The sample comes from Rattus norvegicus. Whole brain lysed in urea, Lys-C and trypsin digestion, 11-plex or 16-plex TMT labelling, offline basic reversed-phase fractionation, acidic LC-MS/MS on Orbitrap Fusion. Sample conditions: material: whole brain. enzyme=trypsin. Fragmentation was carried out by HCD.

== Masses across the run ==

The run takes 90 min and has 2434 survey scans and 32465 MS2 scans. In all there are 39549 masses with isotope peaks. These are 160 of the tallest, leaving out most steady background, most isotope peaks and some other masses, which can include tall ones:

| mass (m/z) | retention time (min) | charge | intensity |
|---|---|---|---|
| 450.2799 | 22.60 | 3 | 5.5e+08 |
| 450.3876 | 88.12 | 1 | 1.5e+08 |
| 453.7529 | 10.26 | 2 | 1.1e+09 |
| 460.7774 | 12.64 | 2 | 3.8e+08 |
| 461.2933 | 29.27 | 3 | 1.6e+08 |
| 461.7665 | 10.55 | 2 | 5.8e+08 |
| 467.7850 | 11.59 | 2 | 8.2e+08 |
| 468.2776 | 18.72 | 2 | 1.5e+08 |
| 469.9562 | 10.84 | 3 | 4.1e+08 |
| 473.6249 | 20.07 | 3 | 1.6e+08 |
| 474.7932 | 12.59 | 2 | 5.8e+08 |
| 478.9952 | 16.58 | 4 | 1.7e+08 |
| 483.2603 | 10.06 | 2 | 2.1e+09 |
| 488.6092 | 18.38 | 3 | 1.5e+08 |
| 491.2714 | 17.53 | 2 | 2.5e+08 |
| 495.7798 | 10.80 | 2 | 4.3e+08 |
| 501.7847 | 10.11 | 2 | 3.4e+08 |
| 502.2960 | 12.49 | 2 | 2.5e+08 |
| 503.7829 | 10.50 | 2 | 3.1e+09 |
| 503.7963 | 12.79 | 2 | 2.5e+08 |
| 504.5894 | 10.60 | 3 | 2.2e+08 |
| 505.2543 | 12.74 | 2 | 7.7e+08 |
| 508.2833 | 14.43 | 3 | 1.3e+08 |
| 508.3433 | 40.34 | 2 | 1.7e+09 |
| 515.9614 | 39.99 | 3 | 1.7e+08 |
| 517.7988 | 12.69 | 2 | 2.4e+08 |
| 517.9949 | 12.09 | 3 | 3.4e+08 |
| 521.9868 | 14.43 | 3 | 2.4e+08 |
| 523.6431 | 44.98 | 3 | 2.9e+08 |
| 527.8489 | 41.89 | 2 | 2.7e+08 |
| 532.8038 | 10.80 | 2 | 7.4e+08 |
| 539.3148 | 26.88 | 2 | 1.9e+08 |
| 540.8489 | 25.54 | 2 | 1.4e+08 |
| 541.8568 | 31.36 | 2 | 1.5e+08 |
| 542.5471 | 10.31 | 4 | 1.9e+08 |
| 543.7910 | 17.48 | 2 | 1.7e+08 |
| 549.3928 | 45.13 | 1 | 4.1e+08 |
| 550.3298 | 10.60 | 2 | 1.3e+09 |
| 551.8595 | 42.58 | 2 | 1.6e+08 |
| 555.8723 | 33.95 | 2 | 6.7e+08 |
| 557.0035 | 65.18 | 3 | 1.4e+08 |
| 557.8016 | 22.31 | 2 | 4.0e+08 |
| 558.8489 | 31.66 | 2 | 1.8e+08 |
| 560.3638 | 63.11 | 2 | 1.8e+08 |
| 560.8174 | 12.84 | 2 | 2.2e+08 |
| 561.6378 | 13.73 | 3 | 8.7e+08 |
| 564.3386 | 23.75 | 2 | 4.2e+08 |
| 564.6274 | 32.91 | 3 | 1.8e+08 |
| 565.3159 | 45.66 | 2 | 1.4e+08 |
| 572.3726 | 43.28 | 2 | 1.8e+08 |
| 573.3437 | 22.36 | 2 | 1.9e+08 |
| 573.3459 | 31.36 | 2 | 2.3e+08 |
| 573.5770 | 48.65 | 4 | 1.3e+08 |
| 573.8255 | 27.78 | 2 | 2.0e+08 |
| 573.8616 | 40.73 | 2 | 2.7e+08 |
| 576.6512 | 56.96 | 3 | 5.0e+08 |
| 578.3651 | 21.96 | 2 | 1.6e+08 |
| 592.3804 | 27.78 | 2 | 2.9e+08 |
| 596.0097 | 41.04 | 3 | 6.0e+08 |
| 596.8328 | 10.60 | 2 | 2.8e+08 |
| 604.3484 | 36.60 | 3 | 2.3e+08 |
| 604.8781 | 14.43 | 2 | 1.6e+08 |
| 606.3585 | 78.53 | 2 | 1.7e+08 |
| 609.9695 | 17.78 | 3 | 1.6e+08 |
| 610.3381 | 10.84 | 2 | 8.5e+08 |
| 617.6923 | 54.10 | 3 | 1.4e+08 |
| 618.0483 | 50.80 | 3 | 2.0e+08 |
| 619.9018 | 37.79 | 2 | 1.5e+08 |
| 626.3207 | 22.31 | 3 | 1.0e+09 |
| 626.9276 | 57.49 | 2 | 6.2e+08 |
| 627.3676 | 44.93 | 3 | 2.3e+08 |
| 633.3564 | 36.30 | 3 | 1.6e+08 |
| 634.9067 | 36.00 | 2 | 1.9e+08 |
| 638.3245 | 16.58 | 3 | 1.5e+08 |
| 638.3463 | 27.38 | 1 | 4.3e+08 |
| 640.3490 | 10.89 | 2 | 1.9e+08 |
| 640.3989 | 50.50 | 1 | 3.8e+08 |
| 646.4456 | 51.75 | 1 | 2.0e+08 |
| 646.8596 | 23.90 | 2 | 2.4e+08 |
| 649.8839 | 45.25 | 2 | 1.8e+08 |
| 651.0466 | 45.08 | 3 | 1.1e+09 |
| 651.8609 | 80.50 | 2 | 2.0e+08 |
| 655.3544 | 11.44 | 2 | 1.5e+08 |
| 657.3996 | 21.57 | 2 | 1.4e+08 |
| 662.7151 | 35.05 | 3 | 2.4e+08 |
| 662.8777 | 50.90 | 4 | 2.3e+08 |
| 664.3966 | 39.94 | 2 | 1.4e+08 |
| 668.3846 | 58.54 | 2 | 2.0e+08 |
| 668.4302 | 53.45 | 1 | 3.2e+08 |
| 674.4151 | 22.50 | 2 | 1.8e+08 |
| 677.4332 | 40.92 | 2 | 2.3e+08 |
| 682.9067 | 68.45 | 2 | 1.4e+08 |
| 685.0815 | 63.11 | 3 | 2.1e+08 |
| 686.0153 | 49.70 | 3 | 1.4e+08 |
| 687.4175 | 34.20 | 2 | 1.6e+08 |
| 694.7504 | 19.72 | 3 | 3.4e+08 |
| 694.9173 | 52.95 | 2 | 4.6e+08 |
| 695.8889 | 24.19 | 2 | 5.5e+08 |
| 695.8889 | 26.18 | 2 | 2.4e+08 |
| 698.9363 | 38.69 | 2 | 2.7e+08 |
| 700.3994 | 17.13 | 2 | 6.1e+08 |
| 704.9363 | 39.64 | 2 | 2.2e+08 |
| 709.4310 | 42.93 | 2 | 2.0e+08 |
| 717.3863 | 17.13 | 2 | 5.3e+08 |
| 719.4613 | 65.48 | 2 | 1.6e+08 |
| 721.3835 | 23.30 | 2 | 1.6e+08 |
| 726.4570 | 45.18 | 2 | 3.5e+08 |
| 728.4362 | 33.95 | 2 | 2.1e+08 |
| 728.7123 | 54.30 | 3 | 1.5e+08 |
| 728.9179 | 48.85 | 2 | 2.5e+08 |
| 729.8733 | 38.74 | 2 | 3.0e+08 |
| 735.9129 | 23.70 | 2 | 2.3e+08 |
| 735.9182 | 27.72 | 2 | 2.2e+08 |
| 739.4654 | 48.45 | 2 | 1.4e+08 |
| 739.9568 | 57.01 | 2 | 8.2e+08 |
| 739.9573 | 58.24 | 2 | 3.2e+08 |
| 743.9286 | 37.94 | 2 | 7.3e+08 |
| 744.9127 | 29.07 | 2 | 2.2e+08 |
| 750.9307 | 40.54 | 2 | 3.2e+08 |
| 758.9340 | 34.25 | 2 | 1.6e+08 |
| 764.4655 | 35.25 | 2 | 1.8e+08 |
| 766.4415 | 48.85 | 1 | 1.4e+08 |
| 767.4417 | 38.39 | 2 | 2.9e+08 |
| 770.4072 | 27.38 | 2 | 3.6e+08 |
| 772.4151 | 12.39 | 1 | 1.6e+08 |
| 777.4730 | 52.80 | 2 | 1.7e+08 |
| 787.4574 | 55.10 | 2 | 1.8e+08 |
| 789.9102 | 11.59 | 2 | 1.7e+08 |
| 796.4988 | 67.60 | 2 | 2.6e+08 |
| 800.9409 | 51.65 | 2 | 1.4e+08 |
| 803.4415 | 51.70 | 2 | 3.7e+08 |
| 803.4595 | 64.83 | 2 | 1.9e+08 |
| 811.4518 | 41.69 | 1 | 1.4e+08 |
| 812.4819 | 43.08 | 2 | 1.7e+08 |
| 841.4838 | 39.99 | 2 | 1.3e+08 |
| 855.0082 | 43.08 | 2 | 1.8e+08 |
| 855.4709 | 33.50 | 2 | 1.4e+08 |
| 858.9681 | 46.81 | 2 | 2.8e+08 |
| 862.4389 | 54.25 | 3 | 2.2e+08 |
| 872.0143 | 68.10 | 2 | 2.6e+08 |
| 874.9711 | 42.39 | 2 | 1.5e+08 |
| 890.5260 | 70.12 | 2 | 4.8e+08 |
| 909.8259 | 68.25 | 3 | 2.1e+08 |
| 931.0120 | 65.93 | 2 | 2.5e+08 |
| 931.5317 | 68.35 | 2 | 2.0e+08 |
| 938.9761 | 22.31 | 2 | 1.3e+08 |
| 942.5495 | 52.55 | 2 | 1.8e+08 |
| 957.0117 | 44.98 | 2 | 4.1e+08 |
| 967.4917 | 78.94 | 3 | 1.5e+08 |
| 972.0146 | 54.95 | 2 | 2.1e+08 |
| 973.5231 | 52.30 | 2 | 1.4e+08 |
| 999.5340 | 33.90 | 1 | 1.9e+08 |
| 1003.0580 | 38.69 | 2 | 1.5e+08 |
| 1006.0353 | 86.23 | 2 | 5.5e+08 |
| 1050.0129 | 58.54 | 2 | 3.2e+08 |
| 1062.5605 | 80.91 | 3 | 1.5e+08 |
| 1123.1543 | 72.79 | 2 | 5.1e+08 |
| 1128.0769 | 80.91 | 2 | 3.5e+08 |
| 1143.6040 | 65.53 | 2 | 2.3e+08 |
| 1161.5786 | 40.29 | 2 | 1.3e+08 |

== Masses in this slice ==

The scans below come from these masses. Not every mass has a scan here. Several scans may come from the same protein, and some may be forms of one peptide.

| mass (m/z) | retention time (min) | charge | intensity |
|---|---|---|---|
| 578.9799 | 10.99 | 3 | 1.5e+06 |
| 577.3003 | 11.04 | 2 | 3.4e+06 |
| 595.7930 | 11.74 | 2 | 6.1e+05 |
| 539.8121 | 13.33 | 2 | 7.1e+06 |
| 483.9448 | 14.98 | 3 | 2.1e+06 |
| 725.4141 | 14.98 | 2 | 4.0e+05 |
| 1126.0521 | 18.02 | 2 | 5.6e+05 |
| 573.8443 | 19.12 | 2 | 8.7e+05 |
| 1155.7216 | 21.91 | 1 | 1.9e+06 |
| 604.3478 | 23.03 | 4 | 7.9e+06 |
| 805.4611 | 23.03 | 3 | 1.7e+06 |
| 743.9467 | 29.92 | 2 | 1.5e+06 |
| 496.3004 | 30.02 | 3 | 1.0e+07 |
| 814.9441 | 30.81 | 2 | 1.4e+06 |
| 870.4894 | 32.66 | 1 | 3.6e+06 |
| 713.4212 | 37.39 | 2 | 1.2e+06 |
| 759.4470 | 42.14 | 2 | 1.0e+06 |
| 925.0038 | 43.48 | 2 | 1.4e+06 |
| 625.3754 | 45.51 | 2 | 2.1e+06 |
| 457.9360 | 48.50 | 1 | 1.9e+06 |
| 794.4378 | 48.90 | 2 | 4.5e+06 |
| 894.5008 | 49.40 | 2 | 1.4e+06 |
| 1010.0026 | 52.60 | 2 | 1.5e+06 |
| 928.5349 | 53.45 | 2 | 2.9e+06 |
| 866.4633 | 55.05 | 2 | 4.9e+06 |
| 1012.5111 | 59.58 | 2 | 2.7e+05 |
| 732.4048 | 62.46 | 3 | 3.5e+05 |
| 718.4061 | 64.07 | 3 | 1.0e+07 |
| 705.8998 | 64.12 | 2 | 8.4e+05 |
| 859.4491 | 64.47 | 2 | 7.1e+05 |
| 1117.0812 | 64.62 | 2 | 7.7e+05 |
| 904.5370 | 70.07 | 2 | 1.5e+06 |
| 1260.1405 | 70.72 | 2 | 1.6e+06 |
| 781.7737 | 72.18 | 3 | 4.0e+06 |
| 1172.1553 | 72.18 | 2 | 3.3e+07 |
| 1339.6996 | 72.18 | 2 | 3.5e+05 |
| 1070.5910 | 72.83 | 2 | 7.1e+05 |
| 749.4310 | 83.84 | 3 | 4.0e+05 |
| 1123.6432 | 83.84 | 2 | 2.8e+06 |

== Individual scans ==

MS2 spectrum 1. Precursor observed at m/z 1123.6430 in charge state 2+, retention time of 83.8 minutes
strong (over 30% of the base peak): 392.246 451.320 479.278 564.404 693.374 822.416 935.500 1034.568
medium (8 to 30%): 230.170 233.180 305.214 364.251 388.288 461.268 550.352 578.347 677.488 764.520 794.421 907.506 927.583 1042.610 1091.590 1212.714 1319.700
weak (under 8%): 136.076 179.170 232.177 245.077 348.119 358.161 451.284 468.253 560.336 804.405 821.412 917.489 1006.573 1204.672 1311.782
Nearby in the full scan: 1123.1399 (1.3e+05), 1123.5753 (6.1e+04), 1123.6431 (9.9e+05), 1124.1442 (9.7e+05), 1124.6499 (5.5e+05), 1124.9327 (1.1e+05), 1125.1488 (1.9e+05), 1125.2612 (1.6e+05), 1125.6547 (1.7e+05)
Best hit: (+304.21)-SSVDELVGIDYSLLK(+304.21)
Reliability: secure, 99%
Explained peaks: immonium Y 136.076; internal DE 245.077; cleaved tag 305.214; internal DEL 358.161; a1 364.251; b1 392.246; a2 451.284; y1 451.320; b2-18 461.268; b2 479.278; a3 550.352; b3-18 560.336; y2 564.404; b3 578.347; y3 677.488; b4 693.374; y4 764.520; a5 794.421; b5-18 804.405; b5 822.416; a6 907.506; b6-18 917.489; y5 927.583; b6 935.500; a7 1006.573; b7 1034.568; y6 1042.610; b8 1091.590; b9 1204.672; y8 1212.714; y9 1311.782; b10 1319.700

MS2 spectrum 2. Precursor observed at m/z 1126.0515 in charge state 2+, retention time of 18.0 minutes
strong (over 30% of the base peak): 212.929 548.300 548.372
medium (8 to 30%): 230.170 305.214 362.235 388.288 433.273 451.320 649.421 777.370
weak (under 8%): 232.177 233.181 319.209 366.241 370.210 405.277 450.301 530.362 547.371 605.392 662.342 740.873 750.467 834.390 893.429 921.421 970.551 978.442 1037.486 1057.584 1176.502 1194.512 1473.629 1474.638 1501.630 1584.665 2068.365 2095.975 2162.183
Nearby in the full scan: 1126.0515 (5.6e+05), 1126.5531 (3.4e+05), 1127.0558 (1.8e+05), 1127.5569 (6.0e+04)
Best hit: (+304.21)-GADNDGSGSESGYTTPK(+304.21)
Reliability: secure, 99%
Explained peaks: cleaved tag 305.214; b1 362.235; a2 405.277; b2 433.273; y1 451.320; y2-18 530.362; b3 548.300; y2 548.372; y3 649.421; b4 662.342; y4 750.467; b5 777.370; b6 834.390; a7 893.429; b7 921.421; y6 970.551; b8 978.442; y7 1057.584; b10-18 1176.502; b10 1194.512; b13 1501.630; b14-18 1584.665

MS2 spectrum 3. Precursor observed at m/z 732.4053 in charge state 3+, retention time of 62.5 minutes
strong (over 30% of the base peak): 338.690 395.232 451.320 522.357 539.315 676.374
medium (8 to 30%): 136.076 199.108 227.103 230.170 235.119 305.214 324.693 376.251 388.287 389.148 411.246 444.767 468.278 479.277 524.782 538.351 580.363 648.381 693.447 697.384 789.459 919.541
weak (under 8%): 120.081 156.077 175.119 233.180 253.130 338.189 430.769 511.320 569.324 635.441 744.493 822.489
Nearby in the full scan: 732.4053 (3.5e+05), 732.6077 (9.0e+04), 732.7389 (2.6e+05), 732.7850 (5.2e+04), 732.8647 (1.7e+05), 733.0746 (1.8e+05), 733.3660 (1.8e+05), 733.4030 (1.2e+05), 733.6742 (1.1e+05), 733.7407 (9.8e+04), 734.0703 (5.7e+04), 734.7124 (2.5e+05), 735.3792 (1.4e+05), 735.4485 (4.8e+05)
Best hit: (+304.21)-AYHLVC(+57.02)LDPELEK(+304.21)
Reliability: secure, 99%
Explained peaks: immonium Y 136.076; internal PE-28 199.108; internal PE 227.103; cleaved tag 305.214; b3^2 338.690; b1 376.251; internal C(+57.02)LD 389.148; b4^2 395.232; b5^2 444.767; y1 451.320; a2 511.320; b6^2 524.782; b2 539.315; y2 580.363; a3 648.381; b3 676.374; y3 693.447; b4 789.459; y4 822.489; y5 919.541

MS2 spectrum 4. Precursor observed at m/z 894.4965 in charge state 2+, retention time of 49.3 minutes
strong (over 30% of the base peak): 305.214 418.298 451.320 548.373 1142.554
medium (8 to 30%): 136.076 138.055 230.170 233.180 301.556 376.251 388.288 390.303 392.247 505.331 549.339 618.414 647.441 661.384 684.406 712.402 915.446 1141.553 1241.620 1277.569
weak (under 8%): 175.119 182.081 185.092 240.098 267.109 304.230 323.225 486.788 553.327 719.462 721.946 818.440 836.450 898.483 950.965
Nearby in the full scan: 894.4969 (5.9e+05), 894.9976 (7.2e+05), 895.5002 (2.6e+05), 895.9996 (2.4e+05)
Best hit: (+304.21)-LMYGQEDVPK(+304.21)
Reliability: secure, 99%
Explained peaks: immonium Y 136.076; cleaved tag 305.214; a1 390.303; b1 418.298; y1 451.320; y2 548.373; b2 549.339; y3 647.441; a3 684.406; b3 712.402; b7 1141.553

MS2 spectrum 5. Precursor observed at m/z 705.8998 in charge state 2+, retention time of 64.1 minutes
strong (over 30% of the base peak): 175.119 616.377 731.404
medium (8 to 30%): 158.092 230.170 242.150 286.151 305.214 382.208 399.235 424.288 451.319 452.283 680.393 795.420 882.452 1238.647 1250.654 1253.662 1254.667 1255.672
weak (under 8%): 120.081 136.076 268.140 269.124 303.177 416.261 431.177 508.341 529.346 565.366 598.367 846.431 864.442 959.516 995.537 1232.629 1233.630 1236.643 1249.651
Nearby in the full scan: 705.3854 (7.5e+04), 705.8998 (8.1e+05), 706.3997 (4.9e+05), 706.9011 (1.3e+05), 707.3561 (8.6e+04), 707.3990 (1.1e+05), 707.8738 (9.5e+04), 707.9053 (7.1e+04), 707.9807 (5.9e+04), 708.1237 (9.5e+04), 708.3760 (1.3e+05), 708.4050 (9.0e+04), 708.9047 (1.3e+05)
Best hit: (+304.21)-FLDDSILQR
Reliability: secure, 99%
Explained peaks: immonium F 120.081; y1-17 158.092; y1 175.119; internal LQ 242.150; y2-17 286.151; y2 303.177; cleaved tag 305.214; y3-17 399.235; y3 416.261; a1 424.288; internal LDDS 431.177; b1 452.283; y4 529.346; b2 565.366; y5-18 598.367; y5 616.377; b3 680.393; y6 731.404; b4 795.420; y7 846.431; b5-18 864.442; b5 882.452; y8 959.516; b6 995.537

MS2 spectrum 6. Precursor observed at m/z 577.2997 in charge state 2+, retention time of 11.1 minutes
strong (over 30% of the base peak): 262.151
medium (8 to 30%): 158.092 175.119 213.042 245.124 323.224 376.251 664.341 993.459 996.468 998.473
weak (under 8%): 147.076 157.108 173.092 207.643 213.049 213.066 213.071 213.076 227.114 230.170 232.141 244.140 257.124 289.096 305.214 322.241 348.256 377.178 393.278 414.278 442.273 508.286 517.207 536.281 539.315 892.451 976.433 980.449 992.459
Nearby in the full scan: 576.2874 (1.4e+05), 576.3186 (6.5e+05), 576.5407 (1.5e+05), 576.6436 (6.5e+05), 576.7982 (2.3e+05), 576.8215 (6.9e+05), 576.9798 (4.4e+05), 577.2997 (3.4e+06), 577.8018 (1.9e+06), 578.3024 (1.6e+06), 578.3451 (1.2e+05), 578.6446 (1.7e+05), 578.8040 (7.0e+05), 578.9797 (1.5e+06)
Best hit: (+304.21)-AC(+57.02)QLDSR
Reliability: probable, 90%
Explained peaks: y1-18 157.108; y1-17 158.092; y1 175.119; y2-18 244.140; y2-17 245.124; y2 262.151; internal C(+57.02)Q 289.096; cleaved tag 305.214; a1 348.256; b1 376.251; y3 377.178; a2 508.286; internal C(+57.02)QLD 517.207; b2 536.281; b3 664.341; b5 892.451

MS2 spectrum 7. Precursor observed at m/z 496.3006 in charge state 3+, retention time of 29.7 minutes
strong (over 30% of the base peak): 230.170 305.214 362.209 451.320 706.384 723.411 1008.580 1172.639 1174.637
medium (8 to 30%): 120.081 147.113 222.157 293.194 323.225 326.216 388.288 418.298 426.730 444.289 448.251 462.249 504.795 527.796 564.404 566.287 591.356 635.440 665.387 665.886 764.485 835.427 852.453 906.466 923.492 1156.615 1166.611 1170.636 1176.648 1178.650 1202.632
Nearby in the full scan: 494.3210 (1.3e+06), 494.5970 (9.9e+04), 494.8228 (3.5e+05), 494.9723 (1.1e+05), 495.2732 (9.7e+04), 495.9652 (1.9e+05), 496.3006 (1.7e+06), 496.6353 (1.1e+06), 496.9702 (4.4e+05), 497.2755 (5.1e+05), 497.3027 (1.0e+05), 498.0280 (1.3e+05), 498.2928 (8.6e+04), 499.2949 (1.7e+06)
Best hit: (+304.21)-RFDEAIK(+304.21)
Reliability: secure, 98%
Explained peaks: immonium F 120.081; cleaved tag 305.214; b3^2 362.209; b4^2 426.730; y1 451.320; b5^2 462.249; y2 564.404; b2-17 591.356; y3 635.440; b3-17 706.384; b3 723.411; y4 764.485; b4-17 835.427; b4 852.453; b5-17 906.466; b5 923.492

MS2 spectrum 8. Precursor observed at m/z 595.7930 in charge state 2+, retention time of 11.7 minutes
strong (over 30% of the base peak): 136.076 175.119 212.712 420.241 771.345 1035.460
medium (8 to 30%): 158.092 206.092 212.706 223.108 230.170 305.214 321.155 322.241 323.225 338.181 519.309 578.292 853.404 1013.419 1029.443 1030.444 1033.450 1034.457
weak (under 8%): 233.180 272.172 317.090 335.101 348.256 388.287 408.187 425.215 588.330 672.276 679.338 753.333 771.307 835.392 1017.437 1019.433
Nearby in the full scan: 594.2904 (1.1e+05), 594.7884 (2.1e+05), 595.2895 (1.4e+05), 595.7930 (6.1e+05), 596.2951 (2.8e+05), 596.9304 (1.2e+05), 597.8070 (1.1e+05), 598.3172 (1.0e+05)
Best hit: (+304.21)-DVC(+57.02)SSYR
Reliability: secure, 99%
Explained peaks: immonium Y 136.076; y1-17 158.092; y1 175.119; cleaved tag 305.214; internal C(+57.02)SS-18 317.090; y2-17 321.155; internal C(+57.02)SS 335.101; y2 338.181; y3-17 408.187; b1 420.241; y3 425.215; b2 519.309; y5 672.276; b3 679.338; y6-18 753.333; y6 771.345; b5-18 835.392; b5 853.404

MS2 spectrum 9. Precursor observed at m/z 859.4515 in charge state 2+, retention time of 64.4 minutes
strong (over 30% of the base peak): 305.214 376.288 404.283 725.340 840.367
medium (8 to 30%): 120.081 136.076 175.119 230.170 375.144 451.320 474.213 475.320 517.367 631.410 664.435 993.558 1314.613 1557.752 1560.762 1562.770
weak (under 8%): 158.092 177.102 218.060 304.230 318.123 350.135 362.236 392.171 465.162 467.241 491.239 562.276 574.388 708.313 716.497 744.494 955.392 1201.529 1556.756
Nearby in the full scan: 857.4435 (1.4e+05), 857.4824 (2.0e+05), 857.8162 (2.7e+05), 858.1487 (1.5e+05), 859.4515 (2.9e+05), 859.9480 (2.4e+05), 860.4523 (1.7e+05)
Best hit: (+304.21)-VIFVDDYAVGC(+57.02)R
Reliability: secure, 99%
Explained peaks: immonium F 120.081; immonium Y 136.076; y1-17 158.092; y1 175.119; internal GC(+57.02) 218.060; cleaved tag 305.214; y2-17 318.123; internal DYA 350.135; y3-17 375.144; a1 376.288; y3 392.171; b1 404.283; internal DDYA 465.162; y4-17 474.213; y4 491.239; b2 517.367; y5 562.276; b3 664.435; y6-17 708.313; y6 725.340; y7 840.367; y8 955.392; b6 993.558; y10 1201.529; y11 1314.613

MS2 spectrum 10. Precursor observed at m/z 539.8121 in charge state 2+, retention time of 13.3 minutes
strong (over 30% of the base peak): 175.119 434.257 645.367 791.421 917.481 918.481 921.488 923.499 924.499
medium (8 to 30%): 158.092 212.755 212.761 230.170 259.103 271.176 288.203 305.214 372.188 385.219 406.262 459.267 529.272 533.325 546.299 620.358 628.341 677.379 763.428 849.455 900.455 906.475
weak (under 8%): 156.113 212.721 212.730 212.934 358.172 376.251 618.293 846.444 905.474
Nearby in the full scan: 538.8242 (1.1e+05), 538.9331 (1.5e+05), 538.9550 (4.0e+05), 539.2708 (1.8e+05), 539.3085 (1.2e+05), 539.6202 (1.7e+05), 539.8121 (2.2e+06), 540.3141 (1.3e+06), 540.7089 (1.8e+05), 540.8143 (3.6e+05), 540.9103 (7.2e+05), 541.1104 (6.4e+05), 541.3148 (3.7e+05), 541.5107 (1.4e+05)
Best hit: (+304.21)-EVSGNLR
Reliability: secure, 99%
Explained peaks: y1-17 158.092; y1 175.119; internal SGN 259.103; y2-17 271.176; y2 288.203; cleaved tag 305.214; internal VSGN 358.172; internal SGNL 372.188; y3-17 385.219; a1 406.262; b1 434.257; y4 459.267; y5-17 529.272; b2 533.325; y5 546.299; b3 620.358; y6-17 628.341; y6 645.367; b4 677.379; a5 763.428; b5 791.421

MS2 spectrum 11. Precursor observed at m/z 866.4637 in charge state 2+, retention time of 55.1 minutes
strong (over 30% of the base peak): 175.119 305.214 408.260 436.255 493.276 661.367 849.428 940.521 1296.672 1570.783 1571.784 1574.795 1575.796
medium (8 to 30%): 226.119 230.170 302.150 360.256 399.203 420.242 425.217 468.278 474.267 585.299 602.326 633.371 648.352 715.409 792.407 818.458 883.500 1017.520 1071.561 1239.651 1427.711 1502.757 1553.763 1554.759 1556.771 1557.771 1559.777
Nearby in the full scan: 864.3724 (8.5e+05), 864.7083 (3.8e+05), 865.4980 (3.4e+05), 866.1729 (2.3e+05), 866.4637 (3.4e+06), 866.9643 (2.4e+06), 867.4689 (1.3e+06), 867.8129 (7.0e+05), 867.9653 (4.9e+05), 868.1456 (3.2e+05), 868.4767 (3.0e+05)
Best hit: (+304.21)-MGPAMGPALGAGIER
Reliability: secure, 99%
Explained peaks: y1 175.119; internal GPA 226.119; cleaved tag 305.214; a1 408.260; b1 436.255; y4 474.267; b2 493.276; y6-17 585.299; y6 602.326; a4 633.371; b4 661.367; y7 715.409; b5 792.407; b6 849.428; y9 883.500; y10 940.521; b8 1017.520; y11 1071.561; y13 1239.651; y14 1296.672

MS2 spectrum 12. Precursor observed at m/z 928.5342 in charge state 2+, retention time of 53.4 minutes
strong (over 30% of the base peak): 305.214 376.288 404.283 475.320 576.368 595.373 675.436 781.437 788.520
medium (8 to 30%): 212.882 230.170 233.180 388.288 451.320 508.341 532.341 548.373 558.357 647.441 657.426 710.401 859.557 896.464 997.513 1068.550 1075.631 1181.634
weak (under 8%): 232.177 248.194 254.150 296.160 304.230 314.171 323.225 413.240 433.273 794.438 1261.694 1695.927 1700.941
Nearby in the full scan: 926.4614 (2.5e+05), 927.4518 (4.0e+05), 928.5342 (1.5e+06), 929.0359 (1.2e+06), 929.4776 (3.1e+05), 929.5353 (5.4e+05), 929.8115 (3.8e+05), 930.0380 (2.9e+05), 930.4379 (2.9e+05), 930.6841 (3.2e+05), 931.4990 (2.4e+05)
Best hit: (+304.21)-VATVLATDADSGK(+304.21)
Reliability: secure, 99%
Explained peaks: cleaved tag 305.214; a1 376.288; b1 404.283; y1 451.320; b2 475.320; y2 508.341; a3 548.373; b3-18 558.357; b3 576.368; y3 595.373; a4 647.441; b4-18 657.426; b4 675.436; y4 710.401; y5 781.437; b5 788.520; b6 859.557; y6 896.464; y7 997.513; y8 1068.550; b8 1075.631; y9 1181.634; b10 1261.694

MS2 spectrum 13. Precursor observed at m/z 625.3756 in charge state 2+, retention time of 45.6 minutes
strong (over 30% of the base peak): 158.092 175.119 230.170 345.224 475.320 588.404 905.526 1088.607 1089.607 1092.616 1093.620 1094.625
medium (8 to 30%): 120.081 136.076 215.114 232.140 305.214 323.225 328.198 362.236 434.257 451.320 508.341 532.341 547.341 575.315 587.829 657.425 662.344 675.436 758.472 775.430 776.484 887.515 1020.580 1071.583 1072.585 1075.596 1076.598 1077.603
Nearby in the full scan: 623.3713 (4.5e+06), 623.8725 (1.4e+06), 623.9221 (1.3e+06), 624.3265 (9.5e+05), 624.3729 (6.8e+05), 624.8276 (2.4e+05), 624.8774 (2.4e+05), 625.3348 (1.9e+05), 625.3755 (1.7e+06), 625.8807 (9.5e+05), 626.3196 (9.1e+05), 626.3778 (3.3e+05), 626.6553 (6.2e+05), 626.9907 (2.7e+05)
Best hit: (+304.21)-GLLSTEIGR
Reliability: secure, 99%
Explained peaks: y1-17 158.092; y1 175.119; y2-17 215.114; y2 232.140; cleaved tag 305.214; y3-17 328.198; y3 345.224; b1 362.236; b2 475.320; y5 575.315; b3 588.404; b4-18 657.425; y6 662.344; b4 675.436; b5-18 758.472; y7 775.430; b5 776.484; b6-18 887.515; b6 905.526

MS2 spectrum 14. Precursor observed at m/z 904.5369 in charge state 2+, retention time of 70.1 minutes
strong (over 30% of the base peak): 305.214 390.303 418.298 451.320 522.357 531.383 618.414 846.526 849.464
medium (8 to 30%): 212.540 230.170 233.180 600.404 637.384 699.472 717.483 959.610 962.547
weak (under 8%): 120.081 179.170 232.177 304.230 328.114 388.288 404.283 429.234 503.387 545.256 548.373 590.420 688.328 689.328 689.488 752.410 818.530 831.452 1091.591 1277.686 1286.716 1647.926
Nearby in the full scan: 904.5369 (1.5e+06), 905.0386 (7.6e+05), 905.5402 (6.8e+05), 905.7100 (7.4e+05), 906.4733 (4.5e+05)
Best hit: (+304.21)-IISVELPDDAK(+304.21)
Reliability: secure, 99%
Explained peaks: cleaved tag 305.214; internal PDD 328.114; a1 390.303; b1 418.298; internal ISVE 429.234; y1 451.320; a2 503.387; y2 522.357; b2 531.383; a3 590.420; b3-18 600.404; b3 618.414; y3 637.384; a4 689.488; b4-18 699.472; b4 717.483; y4 752.410; a5 818.530; y5-18 831.452; b5 846.526; y5 849.464; b6 959.610; y6 962.547; y7 1091.591; y9 1277.686; b9 1286.716

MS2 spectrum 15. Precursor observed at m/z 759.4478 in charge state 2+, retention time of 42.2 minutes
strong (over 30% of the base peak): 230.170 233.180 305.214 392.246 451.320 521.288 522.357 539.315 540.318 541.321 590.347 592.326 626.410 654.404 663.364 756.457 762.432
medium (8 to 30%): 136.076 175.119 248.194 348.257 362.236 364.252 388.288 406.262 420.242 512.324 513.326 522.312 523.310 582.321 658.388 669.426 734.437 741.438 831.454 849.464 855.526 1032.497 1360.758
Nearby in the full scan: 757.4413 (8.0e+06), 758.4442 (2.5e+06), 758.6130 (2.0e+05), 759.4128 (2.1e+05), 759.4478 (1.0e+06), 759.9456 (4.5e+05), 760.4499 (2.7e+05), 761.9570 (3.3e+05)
Best hit: (+304.21)-TDAAVSFAK(+304.21)
Reliability: secure, 99%
Explained peaks: cleaved tag 305.214; b1 406.262; y1 451.320; b2 521.288; y2 522.357; b3 592.326; b4 663.364; y3 669.426; a5 734.437; y4 756.457; b5 762.432; b6-18 831.454; b6 849.464; y5 855.526

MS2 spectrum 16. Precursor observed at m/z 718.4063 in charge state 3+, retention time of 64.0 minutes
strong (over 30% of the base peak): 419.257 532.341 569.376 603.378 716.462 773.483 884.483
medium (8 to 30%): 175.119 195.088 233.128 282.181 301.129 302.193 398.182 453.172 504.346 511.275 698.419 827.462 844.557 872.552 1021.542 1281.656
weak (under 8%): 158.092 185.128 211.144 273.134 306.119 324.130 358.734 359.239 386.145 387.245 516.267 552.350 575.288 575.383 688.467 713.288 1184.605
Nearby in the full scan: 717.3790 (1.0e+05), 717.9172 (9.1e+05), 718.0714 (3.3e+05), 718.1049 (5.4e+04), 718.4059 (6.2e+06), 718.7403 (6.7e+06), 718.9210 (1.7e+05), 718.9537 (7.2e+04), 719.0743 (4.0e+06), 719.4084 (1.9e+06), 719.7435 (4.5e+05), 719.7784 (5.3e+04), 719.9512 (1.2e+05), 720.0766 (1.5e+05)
Best hit: (+304.21)-NLALGVPYHGEEPLALR
Reliability: secure, 99%
Explained peaks: y1-17 158.092; y1 175.119; internal LA 185.128; internal HG 195.088; internal PL 211.144; internal YH-28 273.134; internal PLA 282.181; internal YH 301.129; internal HGE-18 306.119; internal HGE 324.130; y3 359.239; internal PYH 398.182; b1 419.257; internal HGEE 453.172; a2 504.346; y9^2 511.275; b2 532.341; y5-17 552.350; y5 569.376; a3 575.383; b3 603.378; a4 688.467; y6 698.419; internal PYHGEE 713.288; b4 716.462; b5 773.483; y7 827.462; a6 844.557; b6 872.552; y8 884.483; y9 1021.542; y10 1184.605; y11 1281.656

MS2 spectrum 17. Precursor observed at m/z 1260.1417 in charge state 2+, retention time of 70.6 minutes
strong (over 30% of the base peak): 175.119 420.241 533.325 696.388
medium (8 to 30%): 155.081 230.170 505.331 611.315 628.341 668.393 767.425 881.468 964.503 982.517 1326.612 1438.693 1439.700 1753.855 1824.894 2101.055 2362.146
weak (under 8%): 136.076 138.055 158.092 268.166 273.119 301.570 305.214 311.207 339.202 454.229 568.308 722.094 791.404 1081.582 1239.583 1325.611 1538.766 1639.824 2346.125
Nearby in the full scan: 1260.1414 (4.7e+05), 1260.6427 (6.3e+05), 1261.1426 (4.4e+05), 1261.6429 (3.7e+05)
Best hit: (+304.21)-DLYANTVLSGGTTMYPGIADR
Reliability: secure, 99%
Explained peaks: immonium Y 136.076; internal PG 155.081; y1-17 158.092; y1 175.119; internal PGI 268.166; y2-17 273.119; cleaved tag 305.214; internal PGIA 339.202; b1 420.241; internal PGIAD 454.229; a2 505.331; b2 533.325; y6-17 611.315; y6 628.341; a3 668.393; b3 696.388; b4 767.425; y7 791.404; b5 881.468; b6-18 964.503; b6 982.517; b7 1081.582; y13 1325.611; y13 isotope 1326.612; y14 1438.693; y14 isotope 1439.700

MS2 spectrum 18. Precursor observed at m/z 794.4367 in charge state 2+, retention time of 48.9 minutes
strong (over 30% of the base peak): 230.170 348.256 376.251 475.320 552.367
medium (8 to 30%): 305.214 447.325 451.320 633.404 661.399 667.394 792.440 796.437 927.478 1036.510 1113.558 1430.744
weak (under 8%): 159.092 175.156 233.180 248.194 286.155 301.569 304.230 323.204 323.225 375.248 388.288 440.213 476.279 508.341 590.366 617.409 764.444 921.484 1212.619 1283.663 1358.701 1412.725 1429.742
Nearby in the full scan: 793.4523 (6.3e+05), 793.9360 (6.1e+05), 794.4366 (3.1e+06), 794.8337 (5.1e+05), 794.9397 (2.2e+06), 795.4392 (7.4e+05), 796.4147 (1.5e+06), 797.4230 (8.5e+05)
Best hit: (+304.21)-AVWMEDTK(+304.21)
Reliability: secure, 99%
Explained peaks: immonium W 159.092; internal VW 286.155; cleaved tag 305.214; a1 348.256; b1 376.251; a2 447.325; y1 451.320; b2 475.320; y2 552.367; a3 633.404; b3 661.399; y3 667.394; a4 764.444; b4 792.440; y4 796.437; b5 921.484; y5 927.478; b6 1036.510; y6 1113.558; y7 1212.619

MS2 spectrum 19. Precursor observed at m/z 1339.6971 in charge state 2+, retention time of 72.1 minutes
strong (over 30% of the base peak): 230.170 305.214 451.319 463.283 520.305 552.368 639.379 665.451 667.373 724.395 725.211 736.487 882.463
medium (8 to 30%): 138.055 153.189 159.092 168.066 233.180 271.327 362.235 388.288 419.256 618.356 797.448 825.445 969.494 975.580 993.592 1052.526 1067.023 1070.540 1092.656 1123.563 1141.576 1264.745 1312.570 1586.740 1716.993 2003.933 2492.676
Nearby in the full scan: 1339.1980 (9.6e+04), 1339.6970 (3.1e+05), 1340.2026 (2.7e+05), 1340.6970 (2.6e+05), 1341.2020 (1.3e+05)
Best hit: (+304.21)-GTGFGTGSTASGWDVEQALTK(+304.21)
Reliability: secure, 99%
Explained peaks: immonium W 159.092; cleaved tag 305.214; b1 362.235; y1 451.319; b2 463.283; b3 520.305; y2 552.368; a4 639.379; y3 665.451; b4 667.373; b5 724.395; y4 736.487; a6 797.448; b6 825.445; b7 882.463; b8 969.494; y6-18 975.580; y6 993.592; b9-18 1052.526; b9 1070.540; y7 1092.656; b10-18 1123.563; b10 1141.576; b14 1586.740

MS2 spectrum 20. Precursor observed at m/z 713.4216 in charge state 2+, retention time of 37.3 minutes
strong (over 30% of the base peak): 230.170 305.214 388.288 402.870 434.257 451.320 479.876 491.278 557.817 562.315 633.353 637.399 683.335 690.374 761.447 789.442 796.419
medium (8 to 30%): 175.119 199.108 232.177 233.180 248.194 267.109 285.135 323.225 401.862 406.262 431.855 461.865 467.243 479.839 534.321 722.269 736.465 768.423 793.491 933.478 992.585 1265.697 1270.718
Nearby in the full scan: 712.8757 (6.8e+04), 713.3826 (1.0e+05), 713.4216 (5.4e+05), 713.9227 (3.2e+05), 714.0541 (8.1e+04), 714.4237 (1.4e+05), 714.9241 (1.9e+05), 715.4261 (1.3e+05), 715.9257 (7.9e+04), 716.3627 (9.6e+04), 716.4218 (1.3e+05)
Best hit: (+304.21)-EGAAGVWK(+304.21)
Reliability: secure, 99%
Explained peaks: cleaved tag 305.214; a1 406.262; b1 434.257; y1 451.320; b2 491.278; a3 534.321; b3 562.315; b4 633.353; y2 637.399; b5 690.374; y3 736.465; a6 761.447; b6 789.442; y4 793.491; y7 992.585

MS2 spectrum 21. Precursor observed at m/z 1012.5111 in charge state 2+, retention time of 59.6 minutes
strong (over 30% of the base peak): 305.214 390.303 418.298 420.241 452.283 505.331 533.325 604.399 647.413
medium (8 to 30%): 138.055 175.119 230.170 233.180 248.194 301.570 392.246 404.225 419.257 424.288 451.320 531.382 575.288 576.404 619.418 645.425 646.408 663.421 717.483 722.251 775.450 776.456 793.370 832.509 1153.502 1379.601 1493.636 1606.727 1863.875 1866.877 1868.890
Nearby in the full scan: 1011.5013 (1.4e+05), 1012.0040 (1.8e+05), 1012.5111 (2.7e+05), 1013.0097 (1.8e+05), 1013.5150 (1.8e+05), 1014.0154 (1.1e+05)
Best hit: (+304.21)-LINPENMGFEQSGQR
Reliability: probable, 85%
Other candidates: none of these [outside chance, 15%]
Explained peaks: y1 175.119; cleaved tag 305.214; a1 390.303; b1 418.298; b2 531.382; y5 575.288; b3 645.425; y10 1153.502; y12 1379.601; y13 1493.636; y14 1606.727

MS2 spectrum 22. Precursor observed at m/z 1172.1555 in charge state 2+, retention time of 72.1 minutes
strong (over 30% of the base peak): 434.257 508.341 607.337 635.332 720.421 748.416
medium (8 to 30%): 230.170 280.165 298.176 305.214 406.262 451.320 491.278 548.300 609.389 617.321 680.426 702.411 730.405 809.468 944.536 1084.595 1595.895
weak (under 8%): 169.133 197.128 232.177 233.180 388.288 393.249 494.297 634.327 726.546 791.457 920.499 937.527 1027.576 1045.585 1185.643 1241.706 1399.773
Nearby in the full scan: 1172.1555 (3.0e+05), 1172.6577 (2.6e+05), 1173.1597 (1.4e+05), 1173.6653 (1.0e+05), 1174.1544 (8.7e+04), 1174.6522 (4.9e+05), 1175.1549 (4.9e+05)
Best hit: (+304.21)-EGGSIPVTLTFQEATGK(+304.21)
Reliability: secure, 99%
Explained peaks: internal PV-28 169.133; internal PV 197.128; internal SIP-18 280.165; internal SIP 298.176; cleaved tag 305.214; a1 406.262; b1 434.257; y1 451.320; b2 491.278; y2 508.341; b3 548.300; a4 607.337; y3 609.389; b4-18 617.321; b4 635.332; y4 680.426; a5 720.421; b5-18 730.405; b5 748.416; y5-18 791.457; y5 809.468; y6-17 920.499; y6 937.527; b7 944.536; b8-18 1027.576; b8 1045.585; y7 1084.595; y8 1185.643; b10-18 1241.706; y10 1399.773; y12 1595.895

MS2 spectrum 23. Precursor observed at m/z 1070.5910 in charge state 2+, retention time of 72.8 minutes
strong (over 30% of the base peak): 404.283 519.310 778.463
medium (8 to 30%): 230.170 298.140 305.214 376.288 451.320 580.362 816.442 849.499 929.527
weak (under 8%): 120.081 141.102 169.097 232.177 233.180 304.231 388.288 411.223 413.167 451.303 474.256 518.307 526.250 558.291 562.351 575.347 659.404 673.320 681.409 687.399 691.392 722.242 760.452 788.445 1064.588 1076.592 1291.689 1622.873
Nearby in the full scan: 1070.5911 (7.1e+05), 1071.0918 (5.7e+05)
Best hit: (+304.21)-VDPAELFSQAPTEK(+304.21)
Reliability: secure, 99%
Explained peaks: immonium F 120.081; internal PA-28 141.102; internal PA 169.097; internal PAE 298.140; cleaved tag 305.214; a1 376.288; b1 404.283; internal PAEL 411.223; internal DPAE 413.167; y1 451.320; b2 519.310; internal PAELF 558.291; y2-18 562.351; y2 580.362; a4 659.404; y3 681.409; b4 687.399; y4-18 760.452; y4 778.463; a5 788.445; b5 816.442; y5 849.499; b6 929.527; y7 1064.588; b7 1076.592; b9 1291.689

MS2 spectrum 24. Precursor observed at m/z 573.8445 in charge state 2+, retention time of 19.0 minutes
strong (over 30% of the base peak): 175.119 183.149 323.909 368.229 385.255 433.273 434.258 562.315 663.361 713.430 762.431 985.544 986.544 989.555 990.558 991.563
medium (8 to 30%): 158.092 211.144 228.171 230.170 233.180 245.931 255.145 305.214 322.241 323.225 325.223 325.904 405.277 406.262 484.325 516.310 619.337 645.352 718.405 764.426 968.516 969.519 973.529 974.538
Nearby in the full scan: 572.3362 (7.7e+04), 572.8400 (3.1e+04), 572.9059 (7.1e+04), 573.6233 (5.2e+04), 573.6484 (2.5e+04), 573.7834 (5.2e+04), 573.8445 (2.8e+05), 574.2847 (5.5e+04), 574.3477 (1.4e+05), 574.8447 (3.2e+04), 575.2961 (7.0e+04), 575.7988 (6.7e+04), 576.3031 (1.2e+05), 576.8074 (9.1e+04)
Best hit: (+304.21)-EQTVPIR
Reliability: secure, 98%
Explained peaks: y1-17 158.092; y1 175.119; cleaved tag 305.214; y3-17 368.229; y3 385.255; a1 406.262; b1 434.258; y4 484.325; b2 562.315; b3-18 645.352; b3 663.361; y6 713.430; b4 762.431

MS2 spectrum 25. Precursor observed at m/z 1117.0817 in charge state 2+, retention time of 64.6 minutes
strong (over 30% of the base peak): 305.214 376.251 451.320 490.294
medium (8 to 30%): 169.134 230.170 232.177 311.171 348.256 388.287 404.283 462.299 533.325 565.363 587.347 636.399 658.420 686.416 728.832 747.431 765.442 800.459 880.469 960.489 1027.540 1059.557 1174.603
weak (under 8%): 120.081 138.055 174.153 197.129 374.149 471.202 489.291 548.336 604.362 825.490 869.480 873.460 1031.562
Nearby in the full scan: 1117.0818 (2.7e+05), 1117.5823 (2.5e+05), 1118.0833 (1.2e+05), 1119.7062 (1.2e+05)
Best hit: (+304.21)-ANPVNC(+57.02)VFFDEANK(+304.21)
Reliability: secure, 99%
Explained peaks: immonium F 120.081; internal PV-28 169.134; internal PV 197.129; cleaved tag 305.214; internal NPV 311.171; a1 348.256; internal VNC(+57.02) 374.149; b1 376.251; y1 451.320; a2 462.299; internal PVNC(+57.02) 471.202; b2 490.294; y2-17 548.336; y2 565.363; b3 587.347; y3 636.399; a4 658.420; b4 686.416; y4-18 747.431; y4 765.442; b5 800.459; y5 880.469; b6 960.489; y6 1027.540; a7 1031.562; b7 1059.557; y7 1174.603

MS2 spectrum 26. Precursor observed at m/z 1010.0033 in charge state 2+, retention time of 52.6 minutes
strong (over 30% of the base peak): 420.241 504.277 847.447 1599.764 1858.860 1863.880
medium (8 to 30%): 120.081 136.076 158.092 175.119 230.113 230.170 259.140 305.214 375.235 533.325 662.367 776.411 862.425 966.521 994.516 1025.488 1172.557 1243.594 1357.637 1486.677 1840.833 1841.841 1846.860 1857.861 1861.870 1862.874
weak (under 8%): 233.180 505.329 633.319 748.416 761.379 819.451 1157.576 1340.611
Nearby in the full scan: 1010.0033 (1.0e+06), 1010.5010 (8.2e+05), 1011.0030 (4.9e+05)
Best hit: (+304.21)-DIENAFYTQEEVTR
Reliability: secure, 99%
Explained peaks: immonium F 120.081; immonium Y 136.076; y1-17 158.092; y1 175.119; internal TQ 230.113; y2-17 259.140; cleaved tag 305.214; y3 375.235; b1 420.241; y4 504.277; a2 505.329; b2 533.325; y5 633.319; b3 662.367; a4 748.416; y6 761.379; b4 776.411; a5 819.451; b5 847.447; y7 862.425; a6 966.521; b6 994.516; y8 1025.488; b7 1157.576; y9 1172.557; y10 1243.594; y11-17 1340.611; y11 1357.637; y12 1486.677; y13 1599.764

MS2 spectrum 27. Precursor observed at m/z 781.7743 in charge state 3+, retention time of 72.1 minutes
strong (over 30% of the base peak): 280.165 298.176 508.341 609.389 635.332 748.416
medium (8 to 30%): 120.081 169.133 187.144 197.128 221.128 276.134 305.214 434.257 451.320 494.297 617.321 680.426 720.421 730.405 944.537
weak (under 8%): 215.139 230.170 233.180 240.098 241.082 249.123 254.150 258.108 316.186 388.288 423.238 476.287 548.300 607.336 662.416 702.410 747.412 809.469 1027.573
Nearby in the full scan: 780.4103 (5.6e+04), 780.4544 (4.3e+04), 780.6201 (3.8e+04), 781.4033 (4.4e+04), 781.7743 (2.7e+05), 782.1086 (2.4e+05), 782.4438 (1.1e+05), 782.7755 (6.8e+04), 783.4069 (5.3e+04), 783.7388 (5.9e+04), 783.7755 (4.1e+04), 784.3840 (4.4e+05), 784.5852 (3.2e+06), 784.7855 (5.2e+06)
The same neutral mass as scan 22, in a different charge state and at about the same time. The peaks in common include scan 22's b4, b5, b7, y1, y2, y3, y4 and y5.
Best hit: (+304.21)-EGGSIPVTLTFQEATGK(+304.21)
Reliability: secure, 99%
Explained peaks: immonium F 120.081; internal PV-28 169.133; internal TL-28 187.144; internal PV 197.128; internal TL 215.139; internal TF-28 221.128; internal QE-18 240.098; internal TF 249.123; internal QE 258.108; internal FQ 276.134; internal SIP-18 280.165; internal SIP 298.176; cleaved tag 305.214; internal TLT 316.186; b1 434.257; y1 451.320; y2 508.341; b3 548.300; a4 607.336; y3 609.389; b4-18 617.321; b4 635.332; y4-18 662.416; y4 680.426; a5 720.421; b5-18 730.405; b5 748.416; y5 809.469; b7 944.537; b8-18 1027.573

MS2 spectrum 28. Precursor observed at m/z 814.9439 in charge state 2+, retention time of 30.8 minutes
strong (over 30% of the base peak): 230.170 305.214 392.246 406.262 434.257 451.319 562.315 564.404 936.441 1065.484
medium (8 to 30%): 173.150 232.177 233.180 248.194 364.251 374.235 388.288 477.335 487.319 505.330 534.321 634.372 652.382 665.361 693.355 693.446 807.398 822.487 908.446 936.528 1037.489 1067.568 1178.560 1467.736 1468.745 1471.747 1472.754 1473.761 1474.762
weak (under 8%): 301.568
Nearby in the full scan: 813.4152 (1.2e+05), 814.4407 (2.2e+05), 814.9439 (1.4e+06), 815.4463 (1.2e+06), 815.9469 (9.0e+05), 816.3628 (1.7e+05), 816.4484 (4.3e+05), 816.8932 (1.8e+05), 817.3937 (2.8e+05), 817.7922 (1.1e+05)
Best hit: (+304.21)-EQMNEELK(+304.21)
Reliability: secure, 99%
Explained peaks: cleaved tag 305.214; a1 406.262; b1 434.257; y1 451.319; a2 534.321; b2 562.315; y2 564.404; a3 665.361; b3 693.355; y3 693.446; b4 807.398; y4 822.487; a5 908.446; b5 936.441; y5 936.528; a6 1037.489; b6 1065.484; y6 1067.568; b7 1178.560

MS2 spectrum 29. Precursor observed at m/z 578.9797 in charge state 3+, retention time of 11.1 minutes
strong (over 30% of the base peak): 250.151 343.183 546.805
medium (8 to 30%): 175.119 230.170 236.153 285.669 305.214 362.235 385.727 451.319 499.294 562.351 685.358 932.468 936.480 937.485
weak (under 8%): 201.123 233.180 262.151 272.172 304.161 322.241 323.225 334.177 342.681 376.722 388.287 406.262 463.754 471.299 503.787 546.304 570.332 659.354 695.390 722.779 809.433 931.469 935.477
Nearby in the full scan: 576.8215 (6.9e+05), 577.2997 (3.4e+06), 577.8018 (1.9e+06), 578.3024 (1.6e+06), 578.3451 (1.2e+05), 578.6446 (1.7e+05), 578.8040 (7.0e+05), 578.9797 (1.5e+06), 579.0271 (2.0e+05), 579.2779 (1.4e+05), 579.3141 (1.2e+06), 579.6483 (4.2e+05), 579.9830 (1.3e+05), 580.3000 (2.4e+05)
Best hit: (+304.21)-GHADIQNDEK(+304.21)
Reliability: secure, 99%
Explained peaks: b2^2 250.151; b3^2 285.669; cleaved tag 305.214; b4-18^2 334.177; b4^2 343.183; b1 362.235; y1 451.319; b6^2 463.754; a2 471.299; b2 499.294; y2-18 562.351; b3 570.332; b4 685.358; y3 695.390; y4 809.433; y5 937.485

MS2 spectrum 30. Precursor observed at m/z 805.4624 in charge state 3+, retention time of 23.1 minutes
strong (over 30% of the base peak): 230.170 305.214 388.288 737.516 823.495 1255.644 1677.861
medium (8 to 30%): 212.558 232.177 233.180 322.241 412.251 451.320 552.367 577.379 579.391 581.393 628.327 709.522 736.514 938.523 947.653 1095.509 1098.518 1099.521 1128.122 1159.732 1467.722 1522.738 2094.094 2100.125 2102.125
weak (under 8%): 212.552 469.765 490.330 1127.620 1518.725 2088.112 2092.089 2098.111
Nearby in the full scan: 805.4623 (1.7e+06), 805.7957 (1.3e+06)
Best hit: (+304.21)-K(+304.21)PLPDTSEDRDTK(+304.21)
Reliability: secure, 99%
Explained peaks: cleaved tag 305.214; y4^2 412.251; y1 451.320; y5^2 469.765; y2 552.367; y8^2 628.327; a1 709.522; b1 737.516; y4 823.495; y5 938.523; b3 947.653; b5 1159.732; y8 1255.644; y10 1467.722; y12 1677.861

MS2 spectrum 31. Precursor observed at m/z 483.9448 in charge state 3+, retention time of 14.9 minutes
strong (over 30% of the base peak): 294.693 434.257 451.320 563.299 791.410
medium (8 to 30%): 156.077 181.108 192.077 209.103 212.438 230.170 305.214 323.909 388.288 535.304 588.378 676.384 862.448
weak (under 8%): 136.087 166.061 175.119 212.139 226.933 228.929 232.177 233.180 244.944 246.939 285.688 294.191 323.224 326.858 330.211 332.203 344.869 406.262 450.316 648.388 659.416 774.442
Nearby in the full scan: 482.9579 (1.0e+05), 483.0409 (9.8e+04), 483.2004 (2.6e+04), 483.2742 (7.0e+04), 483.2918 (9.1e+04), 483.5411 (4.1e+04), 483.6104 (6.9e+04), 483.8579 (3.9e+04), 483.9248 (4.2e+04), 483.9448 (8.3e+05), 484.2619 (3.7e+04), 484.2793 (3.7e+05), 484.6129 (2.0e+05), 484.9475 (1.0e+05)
Best hit: (+304.21)-EEIDAHK(+304.21)
Reliability: secure, 99%
Explained peaks: internal AH-28 181.108; internal AH 209.103; y2^2 294.693; cleaved tag 305.214; y3^2 330.211; a1 406.262; b1 434.257; y1 451.320; a2 535.304; b2 563.299; y2 588.378; a3 648.388; y3 659.416; b3 676.384; y4 774.442; b4 791.410; b5 862.448

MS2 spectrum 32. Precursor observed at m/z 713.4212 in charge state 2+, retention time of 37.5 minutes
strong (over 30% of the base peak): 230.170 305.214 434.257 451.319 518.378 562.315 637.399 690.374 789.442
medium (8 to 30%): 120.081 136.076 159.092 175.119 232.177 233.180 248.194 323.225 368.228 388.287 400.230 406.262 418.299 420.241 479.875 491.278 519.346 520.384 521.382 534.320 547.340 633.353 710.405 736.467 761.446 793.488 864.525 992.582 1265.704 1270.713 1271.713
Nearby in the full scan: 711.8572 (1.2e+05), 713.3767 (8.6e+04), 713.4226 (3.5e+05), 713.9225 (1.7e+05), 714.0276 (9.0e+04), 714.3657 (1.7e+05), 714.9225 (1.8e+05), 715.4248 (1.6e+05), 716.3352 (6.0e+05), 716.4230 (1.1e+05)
Same precursor as scan 20 and at about the same time. Shared peaks include that scan's b4, b5, b6, y1, y2, y3, y4 and y7.
Best hit: (+304.21)-EGAAGVWK(+304.21)
Reliability: secure, 99%
Explained peaks: immonium W 159.092; cleaved tag 305.214; a1 406.262; b1 434.257; y1 451.319; b2 491.278; a3 534.320; b3 562.315; b4 633.353; y2 637.399; b5 690.374; y3 736.467; a6 761.446; b6 789.442; y4 793.488; y5 864.525; y7 992.582

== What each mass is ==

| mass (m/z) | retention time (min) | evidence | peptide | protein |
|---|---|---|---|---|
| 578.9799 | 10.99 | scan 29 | (+304.21)-GHADIQNDEK(+304.21) | Smg1 |
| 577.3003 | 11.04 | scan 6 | (+304.21)-AC(+57.02)QLDSR | Fbxo3 |
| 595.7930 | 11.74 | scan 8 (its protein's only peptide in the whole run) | (+304.21)-DVC(+57.02)SSYR | Magi3 (rests on one peptide) |
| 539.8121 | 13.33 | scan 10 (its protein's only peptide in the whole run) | (+304.21)-EVSGNLR | Pcnt (rests on one peptide) |
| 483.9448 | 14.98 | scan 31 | (+304.21)-EEIDAHK(+304.21) | Spectrin beta chain (A6HCB4) |
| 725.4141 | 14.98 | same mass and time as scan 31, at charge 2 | (+304.21)-EEIDAHK(+304.21) | Spectrin beta chain (A6HCB4) |
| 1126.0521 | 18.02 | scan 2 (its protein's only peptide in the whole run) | (+304.21)-GADNDGSGSESGYTTPK(+304.21) | Nufip2 (rests on one peptide) |
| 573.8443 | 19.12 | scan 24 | (+304.21)-EQTVPIR | Smg1 |
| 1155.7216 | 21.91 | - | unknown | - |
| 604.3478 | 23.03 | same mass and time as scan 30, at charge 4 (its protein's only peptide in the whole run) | (+304.21)-K(+304.21)PLPDTSEDRDTK(+304.21) | Strn (rests on one peptide) |
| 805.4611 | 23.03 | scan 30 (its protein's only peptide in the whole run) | (+304.21)-K(+304.21)PLPDTSEDRDTK(+304.21) | Strn (rests on one peptide) |
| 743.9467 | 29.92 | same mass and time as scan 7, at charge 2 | (+304.21)-RFDEAIK(+304.21) | Pfkm |
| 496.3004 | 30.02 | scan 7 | (+304.21)-RFDEAIK(+304.21) | Pfkm |
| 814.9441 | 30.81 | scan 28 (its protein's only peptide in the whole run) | (+304.21)-EQMNEELK(+304.21) | Kcnb1 (rests on one peptide) |
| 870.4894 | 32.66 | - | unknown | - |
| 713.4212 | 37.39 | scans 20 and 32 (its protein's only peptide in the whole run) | (+304.21)-EGAAGVWK(+304.21) | Slc6a3 (rests on one peptide) |
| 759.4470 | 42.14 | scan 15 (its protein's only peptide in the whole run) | (+304.21)-TDAAVSFAK(+304.21) | Slc25a5 (rests on one peptide) |
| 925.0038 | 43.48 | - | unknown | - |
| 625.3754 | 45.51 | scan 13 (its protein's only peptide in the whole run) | (+304.21)-GLLSTEIGR | Bicd2 (rests on one peptide) |
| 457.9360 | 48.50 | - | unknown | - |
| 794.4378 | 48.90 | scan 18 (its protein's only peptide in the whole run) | (+304.21)-AVWMEDTK(+304.21) | Acot9 (rests on one peptide) |
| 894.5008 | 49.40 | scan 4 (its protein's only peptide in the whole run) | (+304.21)-LMYGQEDVPK(+304.21) | Mrpl45 (rests on one peptide) |
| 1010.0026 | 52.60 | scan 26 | (+304.21)-DIENAFYTQEEVTR | Sacs |
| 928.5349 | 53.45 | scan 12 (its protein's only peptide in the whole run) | (+304.21)-VATVLATDADSGK(+304.21) | Pcdh7 (rests on one peptide) |
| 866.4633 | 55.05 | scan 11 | (+304.21)-MGPAMGPALGAGIER | Hnrnpm |
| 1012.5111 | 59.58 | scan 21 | (+304.21)-LINPENMGFEQSGQR | Sacs |
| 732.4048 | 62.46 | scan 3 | (+304.21)-AYHLVC(+57.02)LDPELEK(+304.21) | Chd5 |
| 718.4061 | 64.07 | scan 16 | (+304.21)-NLALGVPYHGEEPLALR | Spectrin beta chain (A6HCB4) |
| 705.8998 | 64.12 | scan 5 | (+304.21)-FLDDSILQR | Sacs |
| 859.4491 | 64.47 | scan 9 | (+304.21)-VIFVDDYAVGC(+57.02)R | Birc6 |
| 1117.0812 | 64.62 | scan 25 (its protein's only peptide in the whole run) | (+304.21)-ANPVNC(+57.02)VFFDEANK(+304.21) | Rmc1 (rests on one peptide) |
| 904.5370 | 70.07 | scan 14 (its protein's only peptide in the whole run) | (+304.21)-IISVELPDDAK(+304.21) | Reln (rests on one peptide) |
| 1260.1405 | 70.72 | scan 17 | (+304.21)-DLYANTVLSGGTTMYPGIADR | Actg1 (or a close relative) |
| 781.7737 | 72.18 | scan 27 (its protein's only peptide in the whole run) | (+304.21)-EGGSIPVTLTFQEATGK(+304.21) | Cndp2 (rests on one peptide) |
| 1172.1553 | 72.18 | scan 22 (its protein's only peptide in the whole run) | (+304.21)-EGGSIPVTLTFQEATGK(+304.21) | Cndp2 (rests on one peptide) |
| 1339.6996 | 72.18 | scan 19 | (+304.21)-GTGFGTGSTASGWDVEQALTK(+304.21) | Birc6 |
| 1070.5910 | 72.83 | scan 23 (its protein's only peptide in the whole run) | (+304.21)-VDPAELFSQAPTEK(+304.21) | Top3b (rests on one peptide) |
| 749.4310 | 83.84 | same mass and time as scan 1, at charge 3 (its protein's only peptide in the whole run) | (+304.21)-SSVDELVGIDYSLLK(+304.21) | Pltp (rests on one peptide) |
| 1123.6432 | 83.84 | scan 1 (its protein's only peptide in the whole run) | (+304.21)-SSVDELVGIDYSLLK(+304.21) | Pltp (rests on one peptide) |

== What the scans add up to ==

- Scans 5, 21 and 26: 3 peptides of Sacsin (Sacs, D4A1D3). These scans cover residues 1008-1021, 1453-1467 and 2003-2011 of its 4590 residues.
- Scans 9 and 19: 2 peptides of Dual E2 ubiquitin-conjugating enzyme/E3 ubiquitin-protein ligase BIRC6 (Birc6, A0A0G2JZ53). These scans cover residues 186-197 and 4383-4403 of its 4949 residues.
- Scans 16 and 31: 2 peptides of Spectrin beta chain (LOC314251, A6HCB4). These scans cover residues 1108-1114 and 2242-2258 of its 2347 residues.
- Scans 24 and 29: 2 peptides of Serine/threonine-protein kinase SMG1 (Smg1, A0A8I6GK52). These scans cover residues 74-83 and 1410-1416 of its 3658 residues.